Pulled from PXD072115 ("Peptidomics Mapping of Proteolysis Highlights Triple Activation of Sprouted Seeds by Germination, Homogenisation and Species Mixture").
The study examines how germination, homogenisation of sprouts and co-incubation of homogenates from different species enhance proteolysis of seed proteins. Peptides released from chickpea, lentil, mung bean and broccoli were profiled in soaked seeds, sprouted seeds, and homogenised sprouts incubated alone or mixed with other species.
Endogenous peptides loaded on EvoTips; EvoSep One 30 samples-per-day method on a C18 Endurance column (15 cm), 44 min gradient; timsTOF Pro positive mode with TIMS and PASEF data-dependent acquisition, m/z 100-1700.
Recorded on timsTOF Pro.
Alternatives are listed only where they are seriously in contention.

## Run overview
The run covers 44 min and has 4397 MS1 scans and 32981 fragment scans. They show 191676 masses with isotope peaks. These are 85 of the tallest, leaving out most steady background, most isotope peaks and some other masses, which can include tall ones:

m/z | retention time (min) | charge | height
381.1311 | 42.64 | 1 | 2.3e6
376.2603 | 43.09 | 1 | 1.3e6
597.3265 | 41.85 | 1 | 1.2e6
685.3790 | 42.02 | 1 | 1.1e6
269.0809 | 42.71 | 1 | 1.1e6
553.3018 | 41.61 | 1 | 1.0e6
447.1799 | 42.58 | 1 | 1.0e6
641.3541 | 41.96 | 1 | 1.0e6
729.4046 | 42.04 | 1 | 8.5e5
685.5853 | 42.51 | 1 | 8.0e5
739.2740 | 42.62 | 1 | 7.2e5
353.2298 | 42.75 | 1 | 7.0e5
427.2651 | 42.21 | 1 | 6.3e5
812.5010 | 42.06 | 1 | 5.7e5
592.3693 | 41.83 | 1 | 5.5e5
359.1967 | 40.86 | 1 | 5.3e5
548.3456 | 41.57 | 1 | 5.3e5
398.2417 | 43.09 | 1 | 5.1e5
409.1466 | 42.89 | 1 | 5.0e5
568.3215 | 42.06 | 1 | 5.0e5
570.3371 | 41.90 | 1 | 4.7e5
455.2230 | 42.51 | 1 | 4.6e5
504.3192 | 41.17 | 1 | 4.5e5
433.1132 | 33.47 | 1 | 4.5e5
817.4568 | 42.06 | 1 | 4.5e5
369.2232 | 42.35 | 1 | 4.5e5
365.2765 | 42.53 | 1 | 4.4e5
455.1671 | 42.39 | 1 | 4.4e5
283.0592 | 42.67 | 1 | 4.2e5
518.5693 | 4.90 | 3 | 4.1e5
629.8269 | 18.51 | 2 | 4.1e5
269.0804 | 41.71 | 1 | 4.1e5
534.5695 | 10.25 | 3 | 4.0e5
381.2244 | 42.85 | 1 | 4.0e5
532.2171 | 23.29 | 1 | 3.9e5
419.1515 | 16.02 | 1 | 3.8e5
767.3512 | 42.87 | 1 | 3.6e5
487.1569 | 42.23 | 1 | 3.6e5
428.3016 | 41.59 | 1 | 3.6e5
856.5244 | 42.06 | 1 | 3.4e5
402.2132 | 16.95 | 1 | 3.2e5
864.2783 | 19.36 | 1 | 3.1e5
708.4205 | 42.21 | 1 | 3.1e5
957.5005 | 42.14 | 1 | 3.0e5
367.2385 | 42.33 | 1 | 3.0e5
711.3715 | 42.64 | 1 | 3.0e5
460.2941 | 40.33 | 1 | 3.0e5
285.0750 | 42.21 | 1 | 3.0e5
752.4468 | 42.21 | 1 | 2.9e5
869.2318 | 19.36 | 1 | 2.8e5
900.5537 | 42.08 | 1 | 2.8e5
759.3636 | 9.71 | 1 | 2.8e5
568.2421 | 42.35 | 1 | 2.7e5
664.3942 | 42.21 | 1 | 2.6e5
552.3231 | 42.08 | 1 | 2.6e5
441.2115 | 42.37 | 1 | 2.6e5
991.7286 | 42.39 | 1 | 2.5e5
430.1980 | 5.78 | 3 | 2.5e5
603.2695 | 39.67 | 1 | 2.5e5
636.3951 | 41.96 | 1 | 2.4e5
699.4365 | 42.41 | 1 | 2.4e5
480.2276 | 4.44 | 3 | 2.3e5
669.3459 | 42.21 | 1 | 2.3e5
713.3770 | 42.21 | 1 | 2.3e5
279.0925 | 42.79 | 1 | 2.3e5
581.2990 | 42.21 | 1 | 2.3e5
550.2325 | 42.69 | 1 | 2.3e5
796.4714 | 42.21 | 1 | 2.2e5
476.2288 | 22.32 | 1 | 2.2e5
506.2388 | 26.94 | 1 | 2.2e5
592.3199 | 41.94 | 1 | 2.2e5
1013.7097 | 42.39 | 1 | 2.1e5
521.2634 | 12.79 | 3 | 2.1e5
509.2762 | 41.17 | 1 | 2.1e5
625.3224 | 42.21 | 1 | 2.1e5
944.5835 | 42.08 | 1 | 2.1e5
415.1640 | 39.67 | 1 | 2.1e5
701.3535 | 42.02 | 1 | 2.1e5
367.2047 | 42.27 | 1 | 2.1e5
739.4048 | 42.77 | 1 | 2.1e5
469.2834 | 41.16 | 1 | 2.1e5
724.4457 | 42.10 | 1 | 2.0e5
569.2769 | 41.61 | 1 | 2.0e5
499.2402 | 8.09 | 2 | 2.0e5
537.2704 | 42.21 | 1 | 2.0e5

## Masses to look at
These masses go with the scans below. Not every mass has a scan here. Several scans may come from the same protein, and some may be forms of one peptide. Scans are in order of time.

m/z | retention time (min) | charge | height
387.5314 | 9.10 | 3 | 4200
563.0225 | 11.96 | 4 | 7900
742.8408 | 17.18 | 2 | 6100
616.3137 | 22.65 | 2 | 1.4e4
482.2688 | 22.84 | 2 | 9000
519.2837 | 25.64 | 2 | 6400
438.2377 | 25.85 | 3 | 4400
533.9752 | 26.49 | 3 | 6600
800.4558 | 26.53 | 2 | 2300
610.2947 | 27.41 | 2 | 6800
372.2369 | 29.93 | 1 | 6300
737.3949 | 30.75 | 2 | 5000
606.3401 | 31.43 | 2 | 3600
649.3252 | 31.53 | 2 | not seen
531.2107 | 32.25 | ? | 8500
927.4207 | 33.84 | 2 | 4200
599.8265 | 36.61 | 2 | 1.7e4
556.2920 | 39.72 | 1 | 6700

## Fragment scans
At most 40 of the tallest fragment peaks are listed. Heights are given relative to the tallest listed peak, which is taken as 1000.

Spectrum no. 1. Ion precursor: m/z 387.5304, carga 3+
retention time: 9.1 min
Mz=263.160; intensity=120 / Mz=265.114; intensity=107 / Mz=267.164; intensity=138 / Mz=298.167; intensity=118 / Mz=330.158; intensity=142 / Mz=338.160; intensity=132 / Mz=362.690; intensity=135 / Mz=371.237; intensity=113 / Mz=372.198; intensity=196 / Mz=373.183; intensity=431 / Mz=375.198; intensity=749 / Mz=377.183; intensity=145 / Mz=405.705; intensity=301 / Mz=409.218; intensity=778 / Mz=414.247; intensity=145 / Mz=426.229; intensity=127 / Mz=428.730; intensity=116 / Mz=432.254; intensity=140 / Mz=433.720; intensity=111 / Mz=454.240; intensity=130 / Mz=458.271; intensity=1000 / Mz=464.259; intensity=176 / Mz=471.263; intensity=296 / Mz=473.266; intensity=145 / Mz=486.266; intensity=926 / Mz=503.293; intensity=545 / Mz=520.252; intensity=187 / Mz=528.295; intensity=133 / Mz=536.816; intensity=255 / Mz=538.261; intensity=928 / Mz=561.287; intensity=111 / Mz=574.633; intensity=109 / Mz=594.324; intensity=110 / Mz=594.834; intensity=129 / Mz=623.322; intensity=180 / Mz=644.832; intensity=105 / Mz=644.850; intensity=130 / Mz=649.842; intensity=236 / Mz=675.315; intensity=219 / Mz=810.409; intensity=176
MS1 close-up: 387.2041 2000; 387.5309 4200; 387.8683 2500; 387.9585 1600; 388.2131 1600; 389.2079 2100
Labelled peaks: y3 409.218 | y4 538.261 | y5 675.315 | y5²⁺ 338.160 | b3 373.183 | b4 486.266 | b5 623.322 | y4-H2O 520.252 | a4 458.271 | internal-RTI 371.237
Likeliest peptide: DRTIHEYAR
Certainty: 99%
Other contenders: none found
Protein: Alpha-1,4 glucan phosphorylase (LOC101506144, A0A1S2XHJ1)

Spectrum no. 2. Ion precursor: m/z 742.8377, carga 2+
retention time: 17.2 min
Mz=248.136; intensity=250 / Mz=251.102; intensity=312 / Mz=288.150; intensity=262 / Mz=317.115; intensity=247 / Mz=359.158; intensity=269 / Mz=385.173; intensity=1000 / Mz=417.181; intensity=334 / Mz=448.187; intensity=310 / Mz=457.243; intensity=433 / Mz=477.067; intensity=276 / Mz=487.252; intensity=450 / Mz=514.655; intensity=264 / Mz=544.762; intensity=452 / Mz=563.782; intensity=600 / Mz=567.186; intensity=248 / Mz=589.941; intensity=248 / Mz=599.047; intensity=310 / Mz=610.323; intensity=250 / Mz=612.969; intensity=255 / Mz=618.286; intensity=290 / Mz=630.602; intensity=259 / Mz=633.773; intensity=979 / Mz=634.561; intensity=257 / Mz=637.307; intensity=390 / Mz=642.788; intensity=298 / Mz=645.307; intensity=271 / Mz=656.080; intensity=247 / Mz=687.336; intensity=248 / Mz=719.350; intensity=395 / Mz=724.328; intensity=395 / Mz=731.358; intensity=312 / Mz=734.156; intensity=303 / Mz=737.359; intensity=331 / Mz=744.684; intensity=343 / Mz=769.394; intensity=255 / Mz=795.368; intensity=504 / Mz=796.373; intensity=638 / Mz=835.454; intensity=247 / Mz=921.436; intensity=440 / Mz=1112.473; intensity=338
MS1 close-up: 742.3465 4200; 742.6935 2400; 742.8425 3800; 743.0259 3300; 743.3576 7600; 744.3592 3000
Labelled peaks: y6 637.307 | y7 724.328 | y8 795.368 | y11 1112.473 | y13²⁺ 642.788 | y13-H2O²⁺ 633.773
Likeliest peptide: ISTAGMEASGTSNMK
Certainty: 90%
Other contenders: none found
Protein: Alpha-1,4 glucan phosphorylase (LOC101506144, A0A1S2XHJ1)

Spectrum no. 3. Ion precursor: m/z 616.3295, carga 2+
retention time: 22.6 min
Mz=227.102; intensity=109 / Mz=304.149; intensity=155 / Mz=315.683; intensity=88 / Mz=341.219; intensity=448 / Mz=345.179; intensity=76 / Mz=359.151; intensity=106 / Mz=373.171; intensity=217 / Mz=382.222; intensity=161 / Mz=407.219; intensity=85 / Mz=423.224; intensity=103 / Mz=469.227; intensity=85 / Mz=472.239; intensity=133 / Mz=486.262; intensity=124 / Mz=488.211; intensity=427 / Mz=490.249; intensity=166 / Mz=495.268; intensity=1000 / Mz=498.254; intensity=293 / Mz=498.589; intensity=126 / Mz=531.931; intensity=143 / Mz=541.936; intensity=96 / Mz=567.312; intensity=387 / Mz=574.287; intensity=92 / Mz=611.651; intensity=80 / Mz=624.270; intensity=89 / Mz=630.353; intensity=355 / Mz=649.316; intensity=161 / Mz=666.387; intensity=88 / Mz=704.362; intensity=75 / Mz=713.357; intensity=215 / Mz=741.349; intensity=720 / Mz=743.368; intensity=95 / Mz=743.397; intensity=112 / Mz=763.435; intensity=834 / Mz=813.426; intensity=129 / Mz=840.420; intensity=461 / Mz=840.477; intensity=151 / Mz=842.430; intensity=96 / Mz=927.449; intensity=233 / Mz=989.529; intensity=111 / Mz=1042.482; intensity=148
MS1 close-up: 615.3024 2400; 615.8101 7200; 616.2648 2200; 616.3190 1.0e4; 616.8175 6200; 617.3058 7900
Labelled peaks: y3 341.219 | y5 567.312 | y6 666.387 | y7 763.435 | y7²⁺ 382.222 | y9 989.529 | y9²⁺ 495.268 | b4 469.227 | y9-H2O²⁺ 486.262 | internal-PEPV 423.224 | internal-PEPVPE 649.316
Likeliest peptide: ELPEPVPEPPK
Certainty: 99%
Other contenders: none found
Protein: Alpha-1,4 glucan phosphorylase (LOC101506144, A0A1S2XHJ1)

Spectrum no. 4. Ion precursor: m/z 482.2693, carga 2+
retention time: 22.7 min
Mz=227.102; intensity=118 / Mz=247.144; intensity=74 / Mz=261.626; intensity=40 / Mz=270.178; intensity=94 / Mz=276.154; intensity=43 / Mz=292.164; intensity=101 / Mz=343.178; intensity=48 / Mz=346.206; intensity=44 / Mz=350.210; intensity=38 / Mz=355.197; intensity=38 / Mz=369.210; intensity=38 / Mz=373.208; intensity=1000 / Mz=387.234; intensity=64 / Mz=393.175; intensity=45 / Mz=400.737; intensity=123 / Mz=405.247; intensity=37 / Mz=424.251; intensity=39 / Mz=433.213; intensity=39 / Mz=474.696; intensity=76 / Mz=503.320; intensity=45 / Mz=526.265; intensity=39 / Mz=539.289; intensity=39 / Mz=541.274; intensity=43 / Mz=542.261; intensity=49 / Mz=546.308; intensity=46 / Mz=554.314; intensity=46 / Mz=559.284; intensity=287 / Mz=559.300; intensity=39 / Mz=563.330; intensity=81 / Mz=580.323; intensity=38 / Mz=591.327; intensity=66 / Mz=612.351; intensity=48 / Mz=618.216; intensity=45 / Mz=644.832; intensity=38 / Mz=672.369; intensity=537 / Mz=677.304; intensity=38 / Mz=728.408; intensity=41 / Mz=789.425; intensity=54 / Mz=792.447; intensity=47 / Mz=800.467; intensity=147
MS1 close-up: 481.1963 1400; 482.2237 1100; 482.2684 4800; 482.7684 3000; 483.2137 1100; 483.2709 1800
Labelled peaks: y2 276.154 | y3 373.208 | y4 559.284 | y5 672.369 | y6 800.467 | y6²⁺ 400.737 | b2 292.164 | b3 405.247 | b4 591.327 | y3-H2O 355.197 | y4-H2O 541.274 | y4-NH3 542.261 | b3-H2O 387.234 | a4 563.330 | internal-PE 227.102 | internal-LWPE 526.265
Likeliest peptide: YKLWPEK
Certainty: 99%
Other contenders: none found
Protein: Alpha-1,4 glucan phosphorylase (LOC101506144, A0A1S2XHJ1)

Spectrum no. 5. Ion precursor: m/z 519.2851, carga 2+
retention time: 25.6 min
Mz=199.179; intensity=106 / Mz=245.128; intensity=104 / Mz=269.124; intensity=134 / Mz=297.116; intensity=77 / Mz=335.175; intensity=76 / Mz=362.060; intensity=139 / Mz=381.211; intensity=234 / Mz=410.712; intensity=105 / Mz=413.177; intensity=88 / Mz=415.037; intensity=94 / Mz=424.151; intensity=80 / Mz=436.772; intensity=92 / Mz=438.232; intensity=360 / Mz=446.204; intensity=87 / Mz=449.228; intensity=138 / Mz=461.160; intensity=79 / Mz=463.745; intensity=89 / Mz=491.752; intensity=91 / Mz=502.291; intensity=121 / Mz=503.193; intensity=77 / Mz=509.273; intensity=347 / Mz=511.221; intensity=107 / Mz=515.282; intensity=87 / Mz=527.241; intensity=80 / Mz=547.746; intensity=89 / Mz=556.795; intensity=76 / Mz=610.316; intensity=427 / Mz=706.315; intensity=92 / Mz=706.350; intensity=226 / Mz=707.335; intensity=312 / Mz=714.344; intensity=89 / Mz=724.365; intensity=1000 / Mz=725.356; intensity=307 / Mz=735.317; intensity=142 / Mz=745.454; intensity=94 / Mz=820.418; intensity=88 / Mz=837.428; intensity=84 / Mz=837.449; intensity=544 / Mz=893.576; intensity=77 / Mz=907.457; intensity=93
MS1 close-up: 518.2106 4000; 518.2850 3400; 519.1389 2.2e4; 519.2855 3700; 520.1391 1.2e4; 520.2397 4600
Labelled peaks: y3 381.211 | y4 438.232 | y5 509.273 | y6 610.316 | y7 724.365 | y8 837.449 | y7-H2O 706.350 | y7-NH3 707.335 | y8-NH3 820.418 | y8-NH3²⁺ 410.712
Likeliest peptide: SILNTAGSFK
Certainty: 99%
Other contenders: none found
Protein: Alpha-1,4 glucan phosphorylase (LOC101506144, A0A1S2XHJ1)

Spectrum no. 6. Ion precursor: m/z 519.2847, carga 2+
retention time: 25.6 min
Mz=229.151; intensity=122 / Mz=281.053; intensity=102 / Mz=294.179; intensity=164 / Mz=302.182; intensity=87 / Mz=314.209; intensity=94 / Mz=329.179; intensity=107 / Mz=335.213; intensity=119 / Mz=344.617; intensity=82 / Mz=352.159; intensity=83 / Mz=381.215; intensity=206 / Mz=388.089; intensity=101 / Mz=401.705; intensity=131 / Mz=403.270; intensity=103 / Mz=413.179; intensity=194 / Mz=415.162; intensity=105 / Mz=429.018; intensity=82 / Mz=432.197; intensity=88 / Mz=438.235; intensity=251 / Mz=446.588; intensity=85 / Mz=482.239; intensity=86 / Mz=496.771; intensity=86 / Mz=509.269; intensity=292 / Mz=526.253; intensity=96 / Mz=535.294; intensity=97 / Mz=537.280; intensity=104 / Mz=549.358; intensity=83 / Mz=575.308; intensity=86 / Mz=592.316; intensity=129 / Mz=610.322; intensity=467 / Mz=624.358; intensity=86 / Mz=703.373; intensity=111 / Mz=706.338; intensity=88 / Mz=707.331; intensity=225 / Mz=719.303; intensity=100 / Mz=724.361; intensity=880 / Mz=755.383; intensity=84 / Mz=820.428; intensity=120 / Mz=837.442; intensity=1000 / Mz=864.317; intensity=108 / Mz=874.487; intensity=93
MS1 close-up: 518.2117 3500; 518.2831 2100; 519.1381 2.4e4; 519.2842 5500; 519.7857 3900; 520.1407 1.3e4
Same precursor as scan 5 and at about the same time. The peaks in common include scan 5's y3, y4, y5, y6, y7 and y8.
Labelled peaks: y2 294.179 | y3 381.215 | y4 438.235 | y5 509.269 | y6 610.322 | y7 724.361 | y8 837.442 | b3 314.209 | y6-H2O 592.316 | y7-H2O 706.338 | y7-NH3 707.331 | y8-NH3 820.428 | internal-LNT 329.179
Likeliest peptide: SILNTAGSFK
Certainty: 99%
Other contenders: none found
Protein: Alpha-1,4 glucan phosphorylase (LOC101506144, A0A1S2XHJ1)

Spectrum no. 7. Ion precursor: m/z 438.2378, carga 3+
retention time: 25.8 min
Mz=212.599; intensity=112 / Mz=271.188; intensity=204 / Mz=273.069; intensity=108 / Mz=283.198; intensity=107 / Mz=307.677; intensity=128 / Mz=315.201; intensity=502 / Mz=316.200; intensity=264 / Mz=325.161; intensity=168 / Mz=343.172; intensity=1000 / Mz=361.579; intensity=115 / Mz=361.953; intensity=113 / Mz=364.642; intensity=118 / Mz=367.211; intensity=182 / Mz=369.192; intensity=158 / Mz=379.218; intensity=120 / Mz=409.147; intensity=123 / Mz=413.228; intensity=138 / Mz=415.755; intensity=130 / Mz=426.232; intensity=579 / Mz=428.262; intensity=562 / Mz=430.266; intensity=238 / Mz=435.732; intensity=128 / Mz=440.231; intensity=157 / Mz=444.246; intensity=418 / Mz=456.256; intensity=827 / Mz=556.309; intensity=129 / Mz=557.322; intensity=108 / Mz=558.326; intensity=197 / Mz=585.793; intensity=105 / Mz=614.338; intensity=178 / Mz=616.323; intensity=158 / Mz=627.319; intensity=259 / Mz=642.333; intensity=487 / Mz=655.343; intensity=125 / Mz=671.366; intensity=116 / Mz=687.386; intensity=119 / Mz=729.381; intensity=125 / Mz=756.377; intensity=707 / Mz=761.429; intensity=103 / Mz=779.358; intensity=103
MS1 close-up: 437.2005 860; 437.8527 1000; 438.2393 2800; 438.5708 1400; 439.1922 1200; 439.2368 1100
Labelled peaks: y3 315.201 | y4 444.246 | y5 557.322 | y6 671.366 | b3 343.172 | b4 456.256 | b5 642.333 | b6 756.377 | y4-H2O 426.232 | b3-H2O 325.161 | a4 428.262 | a5 614.338
Likeliest peptide: ARDIWNIEPAK
Certainty: 99%
Other contenders: none found
Protein: Alpha-1,4 glucan phosphorylase (LOC101506144, A0A1S2XHJ1)

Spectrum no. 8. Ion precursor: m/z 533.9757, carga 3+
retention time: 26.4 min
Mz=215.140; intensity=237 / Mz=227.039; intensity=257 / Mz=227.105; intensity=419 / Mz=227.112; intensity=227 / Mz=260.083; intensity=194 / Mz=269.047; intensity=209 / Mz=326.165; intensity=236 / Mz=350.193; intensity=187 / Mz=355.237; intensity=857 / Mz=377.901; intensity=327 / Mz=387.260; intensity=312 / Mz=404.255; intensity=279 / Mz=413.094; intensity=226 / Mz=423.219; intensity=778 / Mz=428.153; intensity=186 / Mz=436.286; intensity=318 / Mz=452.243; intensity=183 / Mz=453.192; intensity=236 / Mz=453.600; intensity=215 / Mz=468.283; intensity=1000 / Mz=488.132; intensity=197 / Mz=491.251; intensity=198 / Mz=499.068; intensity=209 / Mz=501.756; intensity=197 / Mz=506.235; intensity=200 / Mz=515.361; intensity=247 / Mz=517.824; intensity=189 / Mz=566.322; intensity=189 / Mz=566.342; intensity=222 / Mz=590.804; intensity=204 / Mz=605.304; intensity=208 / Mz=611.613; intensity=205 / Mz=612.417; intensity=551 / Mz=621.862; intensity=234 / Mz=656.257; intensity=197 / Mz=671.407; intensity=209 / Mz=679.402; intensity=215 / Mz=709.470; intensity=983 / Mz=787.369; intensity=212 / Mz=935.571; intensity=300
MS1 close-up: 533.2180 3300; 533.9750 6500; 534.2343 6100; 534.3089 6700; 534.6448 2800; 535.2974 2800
Against scan 3, this peptide measures about 368.26 Da heavier. Shifted by that mass, divided by the ion's charge: that scan's y3 to 709.470 (y6 here), y5 to 935.571 (y8 here), y7²⁺ to 566.342 (y10²⁺ here), y9²⁺ to 679.402 (y12²⁺ here).
Labelled peaks: y4 515.361 | y5 612.417 | y6 709.470 | y6²⁺ 355.237 | y8 935.571 | y8²⁺ 468.283 | y9²⁺ 517.824 | y10²⁺ 566.342 | y12²⁺ 679.402 | y11-H2O²⁺ 621.862 | a2 215.140 | internal-PEPV 423.219
Likeliest peptide: ELPEPVPEPPKLVR
Certainty: 99%
Other contenders: none found
Protein: Alpha-1,4 glucan phosphorylase (LOC101506144, A0A1S2XHJ1)

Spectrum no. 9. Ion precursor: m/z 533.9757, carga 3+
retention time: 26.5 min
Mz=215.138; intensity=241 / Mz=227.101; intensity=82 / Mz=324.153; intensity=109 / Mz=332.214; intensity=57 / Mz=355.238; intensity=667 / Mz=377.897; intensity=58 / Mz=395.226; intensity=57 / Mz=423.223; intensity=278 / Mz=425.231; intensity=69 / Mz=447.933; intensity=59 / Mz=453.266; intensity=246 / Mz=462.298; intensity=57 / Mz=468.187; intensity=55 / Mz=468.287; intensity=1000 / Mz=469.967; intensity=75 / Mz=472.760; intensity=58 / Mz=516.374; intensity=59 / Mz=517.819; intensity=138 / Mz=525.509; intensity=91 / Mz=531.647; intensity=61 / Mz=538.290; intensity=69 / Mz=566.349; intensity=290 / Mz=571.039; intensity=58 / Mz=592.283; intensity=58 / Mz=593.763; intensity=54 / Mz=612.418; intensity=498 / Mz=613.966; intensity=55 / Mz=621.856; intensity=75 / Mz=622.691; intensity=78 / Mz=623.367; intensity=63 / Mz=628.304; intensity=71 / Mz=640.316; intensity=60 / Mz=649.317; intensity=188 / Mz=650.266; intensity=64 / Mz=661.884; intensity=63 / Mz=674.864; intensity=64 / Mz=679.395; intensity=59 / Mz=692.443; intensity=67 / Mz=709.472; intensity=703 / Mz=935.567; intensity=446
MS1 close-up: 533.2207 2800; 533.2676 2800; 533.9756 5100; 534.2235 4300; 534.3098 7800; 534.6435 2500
The same precursor as scan 8 and at about the same time. The peaks in common include scan 8's y5, y6, y6²⁺, y8, y8²⁺, y9²⁺, y10²⁺ and y12²⁺.
Labelled peaks: y5 612.418 | y6 709.472 | y6²⁺ 355.238 | y8 935.567 | y8²⁺ 468.287 | y9²⁺ 517.819 | y10²⁺ 566.349 | y12²⁺ 679.395 | y12³⁺ 453.266 | y6-NH3 692.443 | a2 215.138 | internal-PE 227.101 | internal-PEP 324.153 | internal-PEPV 423.223 | internal-PEPVPE 649.317
Likeliest peptide: ELPEPVPEPPKLVR
Certainty: 90%
Other contenders: none found
Protein: Alpha-1,4 glucan phosphorylase (LOC101506144, A0A1S2XHJ1)

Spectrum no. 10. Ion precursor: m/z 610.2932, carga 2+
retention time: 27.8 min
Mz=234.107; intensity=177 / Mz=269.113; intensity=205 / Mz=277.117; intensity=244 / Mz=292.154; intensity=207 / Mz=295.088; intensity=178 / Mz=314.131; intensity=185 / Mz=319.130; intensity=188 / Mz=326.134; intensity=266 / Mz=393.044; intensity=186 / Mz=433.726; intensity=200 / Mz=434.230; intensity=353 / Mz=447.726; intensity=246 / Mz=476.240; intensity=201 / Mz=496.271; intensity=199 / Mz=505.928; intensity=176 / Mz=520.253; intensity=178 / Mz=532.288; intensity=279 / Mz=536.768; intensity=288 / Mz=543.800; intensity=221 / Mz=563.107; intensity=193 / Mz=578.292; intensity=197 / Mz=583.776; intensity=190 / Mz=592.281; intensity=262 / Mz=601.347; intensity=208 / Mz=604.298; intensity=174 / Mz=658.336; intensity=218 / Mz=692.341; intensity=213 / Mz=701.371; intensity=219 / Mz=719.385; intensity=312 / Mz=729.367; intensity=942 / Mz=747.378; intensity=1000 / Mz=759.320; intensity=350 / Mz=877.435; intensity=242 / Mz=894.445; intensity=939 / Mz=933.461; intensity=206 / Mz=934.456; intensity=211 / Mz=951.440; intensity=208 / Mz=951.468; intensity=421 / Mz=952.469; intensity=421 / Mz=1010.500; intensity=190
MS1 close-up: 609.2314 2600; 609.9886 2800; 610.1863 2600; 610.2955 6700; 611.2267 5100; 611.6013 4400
Labelled peaks: y2 269.113 | y3 326.134 | b2 277.117 | b4 532.288 | b7 747.378 | b8 894.445 | b8²⁺ 447.726 | b9 951.468 | b9²⁺ 476.240 | y10-H2O²⁺ 536.768 | b6-H2O 658.336 | b7-H2O 729.367 | b9-H2O 933.461 | a7 719.385 | b9-H2O M+1 934.456 | b9 M+1 952.469
Likeliest peptide: EFVRSGAFGSY
Certainty: 99%
Other contenders: none found
Protein: Alpha-1,4 glucan phosphorylase (LOC101506144, A0A1S2XHJ1)

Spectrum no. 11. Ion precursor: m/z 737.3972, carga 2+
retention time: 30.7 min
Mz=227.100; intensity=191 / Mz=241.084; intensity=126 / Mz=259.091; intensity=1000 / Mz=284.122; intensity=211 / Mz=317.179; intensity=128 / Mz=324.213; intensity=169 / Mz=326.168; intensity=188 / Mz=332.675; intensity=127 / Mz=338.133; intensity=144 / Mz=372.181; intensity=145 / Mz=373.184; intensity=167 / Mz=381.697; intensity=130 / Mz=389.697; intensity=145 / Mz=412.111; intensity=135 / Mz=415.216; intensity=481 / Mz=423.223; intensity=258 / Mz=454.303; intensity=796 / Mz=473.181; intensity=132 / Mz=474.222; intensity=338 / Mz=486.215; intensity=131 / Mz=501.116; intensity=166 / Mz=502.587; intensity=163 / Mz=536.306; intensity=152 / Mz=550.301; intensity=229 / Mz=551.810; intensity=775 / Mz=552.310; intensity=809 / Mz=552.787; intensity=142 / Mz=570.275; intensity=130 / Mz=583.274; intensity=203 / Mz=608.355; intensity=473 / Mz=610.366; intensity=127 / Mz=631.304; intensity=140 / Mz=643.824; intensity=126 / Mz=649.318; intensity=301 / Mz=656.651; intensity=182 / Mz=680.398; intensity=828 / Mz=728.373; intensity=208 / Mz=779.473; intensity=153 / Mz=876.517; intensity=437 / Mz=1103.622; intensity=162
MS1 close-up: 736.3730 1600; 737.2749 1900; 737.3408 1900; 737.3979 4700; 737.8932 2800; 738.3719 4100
Labelled peaks: y4 454.303 | y6 680.398 | y7 779.473 | y8 876.517 | y10²⁺ 551.810 | y11²⁺ 608.355 | b2 259.091 | b3 372.181 | b2-H2O 241.084 | internal-PEPV 423.223 | internal-PEPVPE 649.318 | y10²⁺ M+1 552.310
Likeliest peptide: EELPEPVPEPPKL
Certainty: 99%
Other contenders: none found
Protein: Alpha-1,4 glucan phosphorylase (LOC101506144, A0A1S2XHJ1)

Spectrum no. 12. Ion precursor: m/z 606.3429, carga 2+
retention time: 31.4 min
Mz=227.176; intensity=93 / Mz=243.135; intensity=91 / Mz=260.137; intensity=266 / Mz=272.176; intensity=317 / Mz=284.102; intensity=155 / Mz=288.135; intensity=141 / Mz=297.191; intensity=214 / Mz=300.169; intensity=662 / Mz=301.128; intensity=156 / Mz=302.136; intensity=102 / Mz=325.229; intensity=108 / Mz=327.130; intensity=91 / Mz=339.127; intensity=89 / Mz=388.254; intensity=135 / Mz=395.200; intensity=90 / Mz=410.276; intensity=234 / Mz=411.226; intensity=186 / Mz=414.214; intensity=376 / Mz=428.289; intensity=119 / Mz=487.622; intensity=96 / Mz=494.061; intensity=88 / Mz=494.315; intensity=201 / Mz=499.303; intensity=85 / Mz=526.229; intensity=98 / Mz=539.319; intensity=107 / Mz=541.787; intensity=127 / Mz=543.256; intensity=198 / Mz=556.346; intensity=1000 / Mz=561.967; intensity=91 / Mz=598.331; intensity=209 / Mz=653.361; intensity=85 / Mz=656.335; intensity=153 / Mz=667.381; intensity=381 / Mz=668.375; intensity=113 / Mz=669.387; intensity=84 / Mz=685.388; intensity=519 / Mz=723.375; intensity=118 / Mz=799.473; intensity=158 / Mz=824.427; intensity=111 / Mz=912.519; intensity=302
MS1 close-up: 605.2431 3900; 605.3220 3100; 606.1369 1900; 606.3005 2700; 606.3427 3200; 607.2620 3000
Labelled peaks: y3 388.254 | y5 556.346 | y6 685.388 | y8 912.519 | b2 300.169 | b3 414.214 | b5 656.335 | b7 824.427 | y2-NH3 243.135 | y5-NH3 539.319 | y6-H2O 667.381 | a2 272.176 | internal-PAK 297.191 | internal-WN 301.128 | internal-PAKL 410.276 | internal-IEPA 411.226 | internal-WNIE 543.256
Likeliest peptide: IWNIEPAKLQ
Certainty: 99%
Other contenders: none found
Protein: Alpha-1,4 glucan phosphorylase (LOC101506144, A0A1S2XHJ1)

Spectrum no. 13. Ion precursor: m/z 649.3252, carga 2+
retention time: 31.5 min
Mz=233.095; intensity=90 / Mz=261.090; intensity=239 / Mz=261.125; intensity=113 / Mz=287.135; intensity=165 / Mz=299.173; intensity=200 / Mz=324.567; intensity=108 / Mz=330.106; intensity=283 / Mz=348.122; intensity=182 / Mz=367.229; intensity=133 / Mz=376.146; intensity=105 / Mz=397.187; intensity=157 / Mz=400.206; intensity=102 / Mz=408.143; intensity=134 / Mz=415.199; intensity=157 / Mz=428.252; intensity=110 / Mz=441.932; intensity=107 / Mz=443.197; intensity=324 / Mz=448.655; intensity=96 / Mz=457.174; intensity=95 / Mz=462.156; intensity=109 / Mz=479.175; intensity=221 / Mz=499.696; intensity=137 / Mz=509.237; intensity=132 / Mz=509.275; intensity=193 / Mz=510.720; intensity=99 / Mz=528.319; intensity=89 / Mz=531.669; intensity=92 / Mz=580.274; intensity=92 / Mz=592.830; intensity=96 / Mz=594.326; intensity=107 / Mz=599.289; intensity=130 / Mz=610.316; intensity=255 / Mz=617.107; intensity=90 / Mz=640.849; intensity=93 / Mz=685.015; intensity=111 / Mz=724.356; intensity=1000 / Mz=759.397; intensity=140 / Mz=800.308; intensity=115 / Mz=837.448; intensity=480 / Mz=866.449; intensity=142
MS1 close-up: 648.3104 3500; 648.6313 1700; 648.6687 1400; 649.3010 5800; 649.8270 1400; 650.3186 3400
Against scan 5, this peptide measures about 260.08 Da heavier. Shared peaks include scan 5's y5, y6, y7 and y8.
Labelled peaks: y5 509.275 | y6 610.316 | y7 724.356 | y8 837.448 | b2 261.090 | b3 348.122 | b3-H2O 330.106 | b4-H2O 443.197 | a2 233.095 | internal-NTA 287.135 | internal-SILN 428.252
Likeliest peptide: EMSILNTAGSFK
Certainty: 99%
Other contenders: none found
Protein: Alpha-1,4 glucan phosphorylase (LOC101506144, A0A1S2XHJ1)

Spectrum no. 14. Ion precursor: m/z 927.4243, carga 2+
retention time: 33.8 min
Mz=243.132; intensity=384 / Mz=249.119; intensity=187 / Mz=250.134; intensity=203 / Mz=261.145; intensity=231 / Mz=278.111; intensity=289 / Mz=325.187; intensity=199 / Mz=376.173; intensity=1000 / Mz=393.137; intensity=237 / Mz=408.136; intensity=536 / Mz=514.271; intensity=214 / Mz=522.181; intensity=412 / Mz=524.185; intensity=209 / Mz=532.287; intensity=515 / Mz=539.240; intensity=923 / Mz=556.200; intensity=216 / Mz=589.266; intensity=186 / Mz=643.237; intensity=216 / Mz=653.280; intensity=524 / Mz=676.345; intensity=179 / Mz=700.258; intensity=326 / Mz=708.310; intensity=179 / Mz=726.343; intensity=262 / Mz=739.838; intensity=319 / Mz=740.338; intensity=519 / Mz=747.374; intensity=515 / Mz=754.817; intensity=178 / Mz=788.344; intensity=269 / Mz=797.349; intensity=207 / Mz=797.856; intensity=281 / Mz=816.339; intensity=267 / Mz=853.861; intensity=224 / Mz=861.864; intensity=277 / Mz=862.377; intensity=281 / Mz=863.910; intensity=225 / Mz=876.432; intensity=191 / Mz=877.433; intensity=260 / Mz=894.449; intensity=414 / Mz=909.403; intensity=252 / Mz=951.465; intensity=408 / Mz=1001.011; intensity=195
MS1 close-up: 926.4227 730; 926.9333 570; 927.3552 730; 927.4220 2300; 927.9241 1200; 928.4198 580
Compared with scan 10, the neutral mass is about 634.26 Da heavier. The peaks in common include that scan's b4, b7, b8 and b9.
Labelled peaks: y2 261.145 | y3 376.173 | y4 539.240 | y5 653.280 | y6 816.339 | b4 532.287 | b6 676.345 | b7 747.374 | b8 894.449 | b9 951.465 | b13²⁺ 739.838 | b14²⁺ 797.349 | b15²⁺ 861.864 | y2-H2O 243.132 | b4-H2O 514.271 | b8-H2O 876.432 | b8-NH3 877.433 | b14-H2O²⁺ 788.344 | a2 249.119 | internal-YN 278.111 | internal-NYDE 522.181 | internal-YNYD 556.200 | b13²⁺ M+1 740.338 | b14²⁺ M+1 797.856
Likeliest peptide: EFVRSGAFGSYNYDEL
Certainty: 99%
Other contenders: none found
Protein: Alpha-1,4 glucan phosphorylase (LOC101506144, A0A1S2XHJ1)

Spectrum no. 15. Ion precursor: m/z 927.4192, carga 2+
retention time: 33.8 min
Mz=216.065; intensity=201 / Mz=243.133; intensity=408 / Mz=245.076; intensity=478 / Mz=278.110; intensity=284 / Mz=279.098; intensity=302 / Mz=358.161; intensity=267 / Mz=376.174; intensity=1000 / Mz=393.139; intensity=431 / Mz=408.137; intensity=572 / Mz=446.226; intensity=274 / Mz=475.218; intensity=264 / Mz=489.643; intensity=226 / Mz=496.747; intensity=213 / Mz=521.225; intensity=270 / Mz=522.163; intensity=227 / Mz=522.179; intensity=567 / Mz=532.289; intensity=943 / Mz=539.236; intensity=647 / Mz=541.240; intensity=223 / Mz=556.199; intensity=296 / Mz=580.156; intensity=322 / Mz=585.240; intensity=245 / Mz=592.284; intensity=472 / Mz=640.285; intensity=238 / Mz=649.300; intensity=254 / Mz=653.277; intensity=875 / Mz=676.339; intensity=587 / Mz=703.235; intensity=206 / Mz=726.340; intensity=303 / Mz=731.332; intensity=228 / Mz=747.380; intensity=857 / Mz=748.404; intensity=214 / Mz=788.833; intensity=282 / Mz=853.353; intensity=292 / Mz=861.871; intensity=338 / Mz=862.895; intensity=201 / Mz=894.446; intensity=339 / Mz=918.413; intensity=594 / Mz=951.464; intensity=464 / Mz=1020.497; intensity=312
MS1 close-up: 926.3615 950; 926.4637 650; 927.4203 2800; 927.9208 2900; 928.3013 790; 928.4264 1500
The same precursor as scan 14 and at about the same time. The peaks in common include scan 14's b6, b7, b8, b9, b15²⁺, y3, y4 and y5.
Labelled peaks: y3 376.174 | y4 539.236 | y5 653.277 | y15²⁺ 862.895 | b4 532.289 | b6 676.339 | b7 747.380 | b8 894.446 | b9 951.464 | b15²⁺ 861.871 | y2-H2O 243.133 | y3-H2O 358.161 | y4-H2O 521.225 | b10-H2O 1020.497 | b11-H2O²⁺ 592.284 | b12-H2O²⁺ 649.300 | b13-NH3²⁺ 731.332 | b14-NH3²⁺ 788.833 | b15-NH3²⁺ 853.353 | precursor-H2O²⁺ 918.413 | internal-DE 245.076 | internal-YD 279.098 | internal-NYD 393.139 | internal-YDE 408.137 | internal-NYDE 522.179 | internal-YNYD 556.199
Likeliest peptide: EFVRSGAFGSYNYDEL
Certainty: 99%
Other contenders: none found
Protein: Alpha-1,4 glucan phosphorylase (LOC101506144, A0A1S2XHJ1)

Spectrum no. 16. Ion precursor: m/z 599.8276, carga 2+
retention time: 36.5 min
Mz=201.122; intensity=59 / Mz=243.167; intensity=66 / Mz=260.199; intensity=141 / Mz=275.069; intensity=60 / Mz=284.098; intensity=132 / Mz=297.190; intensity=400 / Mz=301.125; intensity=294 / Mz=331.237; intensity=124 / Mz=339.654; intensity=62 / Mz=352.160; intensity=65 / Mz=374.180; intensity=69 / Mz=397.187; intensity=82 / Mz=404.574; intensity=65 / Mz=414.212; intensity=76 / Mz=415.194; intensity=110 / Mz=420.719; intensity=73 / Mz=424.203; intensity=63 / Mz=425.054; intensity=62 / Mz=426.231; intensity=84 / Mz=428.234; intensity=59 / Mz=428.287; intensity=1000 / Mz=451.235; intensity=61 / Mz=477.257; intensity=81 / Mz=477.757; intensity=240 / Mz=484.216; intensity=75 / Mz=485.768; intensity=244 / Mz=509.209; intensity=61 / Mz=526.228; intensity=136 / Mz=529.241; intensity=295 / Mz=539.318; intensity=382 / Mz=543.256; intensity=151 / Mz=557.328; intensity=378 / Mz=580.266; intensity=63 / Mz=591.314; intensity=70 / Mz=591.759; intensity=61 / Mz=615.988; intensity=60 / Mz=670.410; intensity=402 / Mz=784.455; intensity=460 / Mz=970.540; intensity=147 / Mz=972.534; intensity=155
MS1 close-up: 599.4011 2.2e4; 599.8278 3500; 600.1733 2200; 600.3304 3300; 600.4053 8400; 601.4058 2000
Labelled peaks: y2 260.199 | y3 331.237 | y4 428.287 | y5 557.328 | y6 670.410 | y7 784.455 | y8 970.540 | y8²⁺ 485.768 | b3 415.194 | b4 529.241 | y2-NH3 243.167 | y5-H2O 539.318 | y8-NH3²⁺ 477.257 | b3-H2O 397.187 | a2 201.122 | precursor-NH3²⁺ 591.314 | internal-PAK 297.190 | internal-IWN 414.212 | internal-EPAK 426.231 | internal-WNIE 543.256
Likeliest peptide: DIWNIEPAKL
Certainty: 99%
Other contenders: none found
Protein: Alpha-1,4 glucan phosphorylase (LOC101506144, A0A1S2XHJ1)

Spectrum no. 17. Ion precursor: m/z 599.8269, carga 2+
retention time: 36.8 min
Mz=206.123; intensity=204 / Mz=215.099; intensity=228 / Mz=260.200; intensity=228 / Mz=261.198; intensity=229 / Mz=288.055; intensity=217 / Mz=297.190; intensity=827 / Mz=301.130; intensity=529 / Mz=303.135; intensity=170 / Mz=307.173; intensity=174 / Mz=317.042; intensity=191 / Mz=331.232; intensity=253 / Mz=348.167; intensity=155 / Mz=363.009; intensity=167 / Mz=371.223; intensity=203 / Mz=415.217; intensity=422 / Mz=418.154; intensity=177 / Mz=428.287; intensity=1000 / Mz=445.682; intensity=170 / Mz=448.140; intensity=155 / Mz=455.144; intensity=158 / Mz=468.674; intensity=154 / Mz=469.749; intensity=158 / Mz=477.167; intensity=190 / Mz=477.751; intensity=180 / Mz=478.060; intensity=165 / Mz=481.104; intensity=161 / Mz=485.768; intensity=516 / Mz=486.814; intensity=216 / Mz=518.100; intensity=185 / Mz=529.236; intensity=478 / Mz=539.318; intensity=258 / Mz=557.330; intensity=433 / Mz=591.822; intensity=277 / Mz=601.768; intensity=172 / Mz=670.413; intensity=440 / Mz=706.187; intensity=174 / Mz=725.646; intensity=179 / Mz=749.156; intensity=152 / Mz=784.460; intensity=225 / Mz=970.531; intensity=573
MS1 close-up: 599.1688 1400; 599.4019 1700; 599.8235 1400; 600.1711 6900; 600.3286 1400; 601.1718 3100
Same precursor as scan 16 and at about the same time. The peaks in common include scan 16's y2, y3, y4, y5, y6, y7, y8 and y8²⁺.
Labelled peaks: y2 260.200 | y3 331.232 | y4 428.287 | y5 557.330 | y6 670.413 | y7 784.460 | y8 970.531 | y8²⁺ 485.768 | b4 529.236 | y5-H2O 539.318 | internal-PAK 297.190
Likeliest peptide: DIWNIEPAKL
Certainty: 99%
Other contenders: none found
Protein: Alpha-1,4 glucan phosphorylase (LOC101506144, A0A1S2XHJ1)

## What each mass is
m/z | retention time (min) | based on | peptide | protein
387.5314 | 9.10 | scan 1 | DRTIHEYAR | Alpha-1,4 glucan phosphorylase (A0A1S2XHJ1)
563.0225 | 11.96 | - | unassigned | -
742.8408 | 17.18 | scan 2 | ISTAGMEASGTSNMK | Alpha-1,4 glucan phosphorylase (A0A1S2XHJ1)
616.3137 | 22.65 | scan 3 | ELPEPVPEPPK | Alpha-1,4 glucan phosphorylase (A0A1S2XHJ1)
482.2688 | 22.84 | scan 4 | YKLWPEK | Alpha-1,4 glucan phosphorylase (A0A1S2XHJ1)
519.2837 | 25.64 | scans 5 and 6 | SILNTAGSFK | Alpha-1,4 glucan phosphorylase (A0A1S2XHJ1)
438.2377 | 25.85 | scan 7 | ARDIWNIEPAK | Alpha-1,4 glucan phosphorylase (A0A1S2XHJ1)
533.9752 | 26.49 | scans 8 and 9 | ELPEPVPEPPKLVR | Alpha-1,4 glucan phosphorylase (A0A1S2XHJ1)
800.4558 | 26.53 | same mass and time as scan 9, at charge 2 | ELPEPVPEPPKLVR | Alpha-1,4 glucan phosphorylase (A0A1S2XHJ1)
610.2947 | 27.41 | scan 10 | EFVRSGAFGSY | Alpha-1,4 glucan phosphorylase (A0A1S2XHJ1)
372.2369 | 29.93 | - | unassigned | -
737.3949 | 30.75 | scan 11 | EELPEPVPEPPKL | Alpha-1,4 glucan phosphorylase (A0A1S2XHJ1)
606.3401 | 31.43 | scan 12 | IWNIEPAKLQ | Alpha-1,4 glucan phosphorylase (A0A1S2XHJ1)
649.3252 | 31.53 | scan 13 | EMSILNTAGSFK | Alpha-1,4 glucan phosphorylase (A0A1S2XHJ1)
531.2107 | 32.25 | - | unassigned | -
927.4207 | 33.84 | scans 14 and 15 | EFVRSGAFGSYNYDEL | Alpha-1,4 glucan phosphorylase (A0A1S2XHJ1)
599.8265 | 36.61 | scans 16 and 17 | DIWNIEPAKL | Alpha-1,4 glucan phosphorylase (A0A1S2XHJ1)
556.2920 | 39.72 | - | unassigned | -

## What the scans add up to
- Scans 1, 2, 3, 4, 5, 6, 7, 8, 9, 10, 11, 12, 13, 14, 15, 16 and 17: 13 peptides of Alpha-1,4 glucan phosphorylase (LOC101506144, A0A1S2XHJ1). These scans cover residues 573-587, 619-625, 818-832, 893-908, 952-963 and 967-986 of its 986 residues.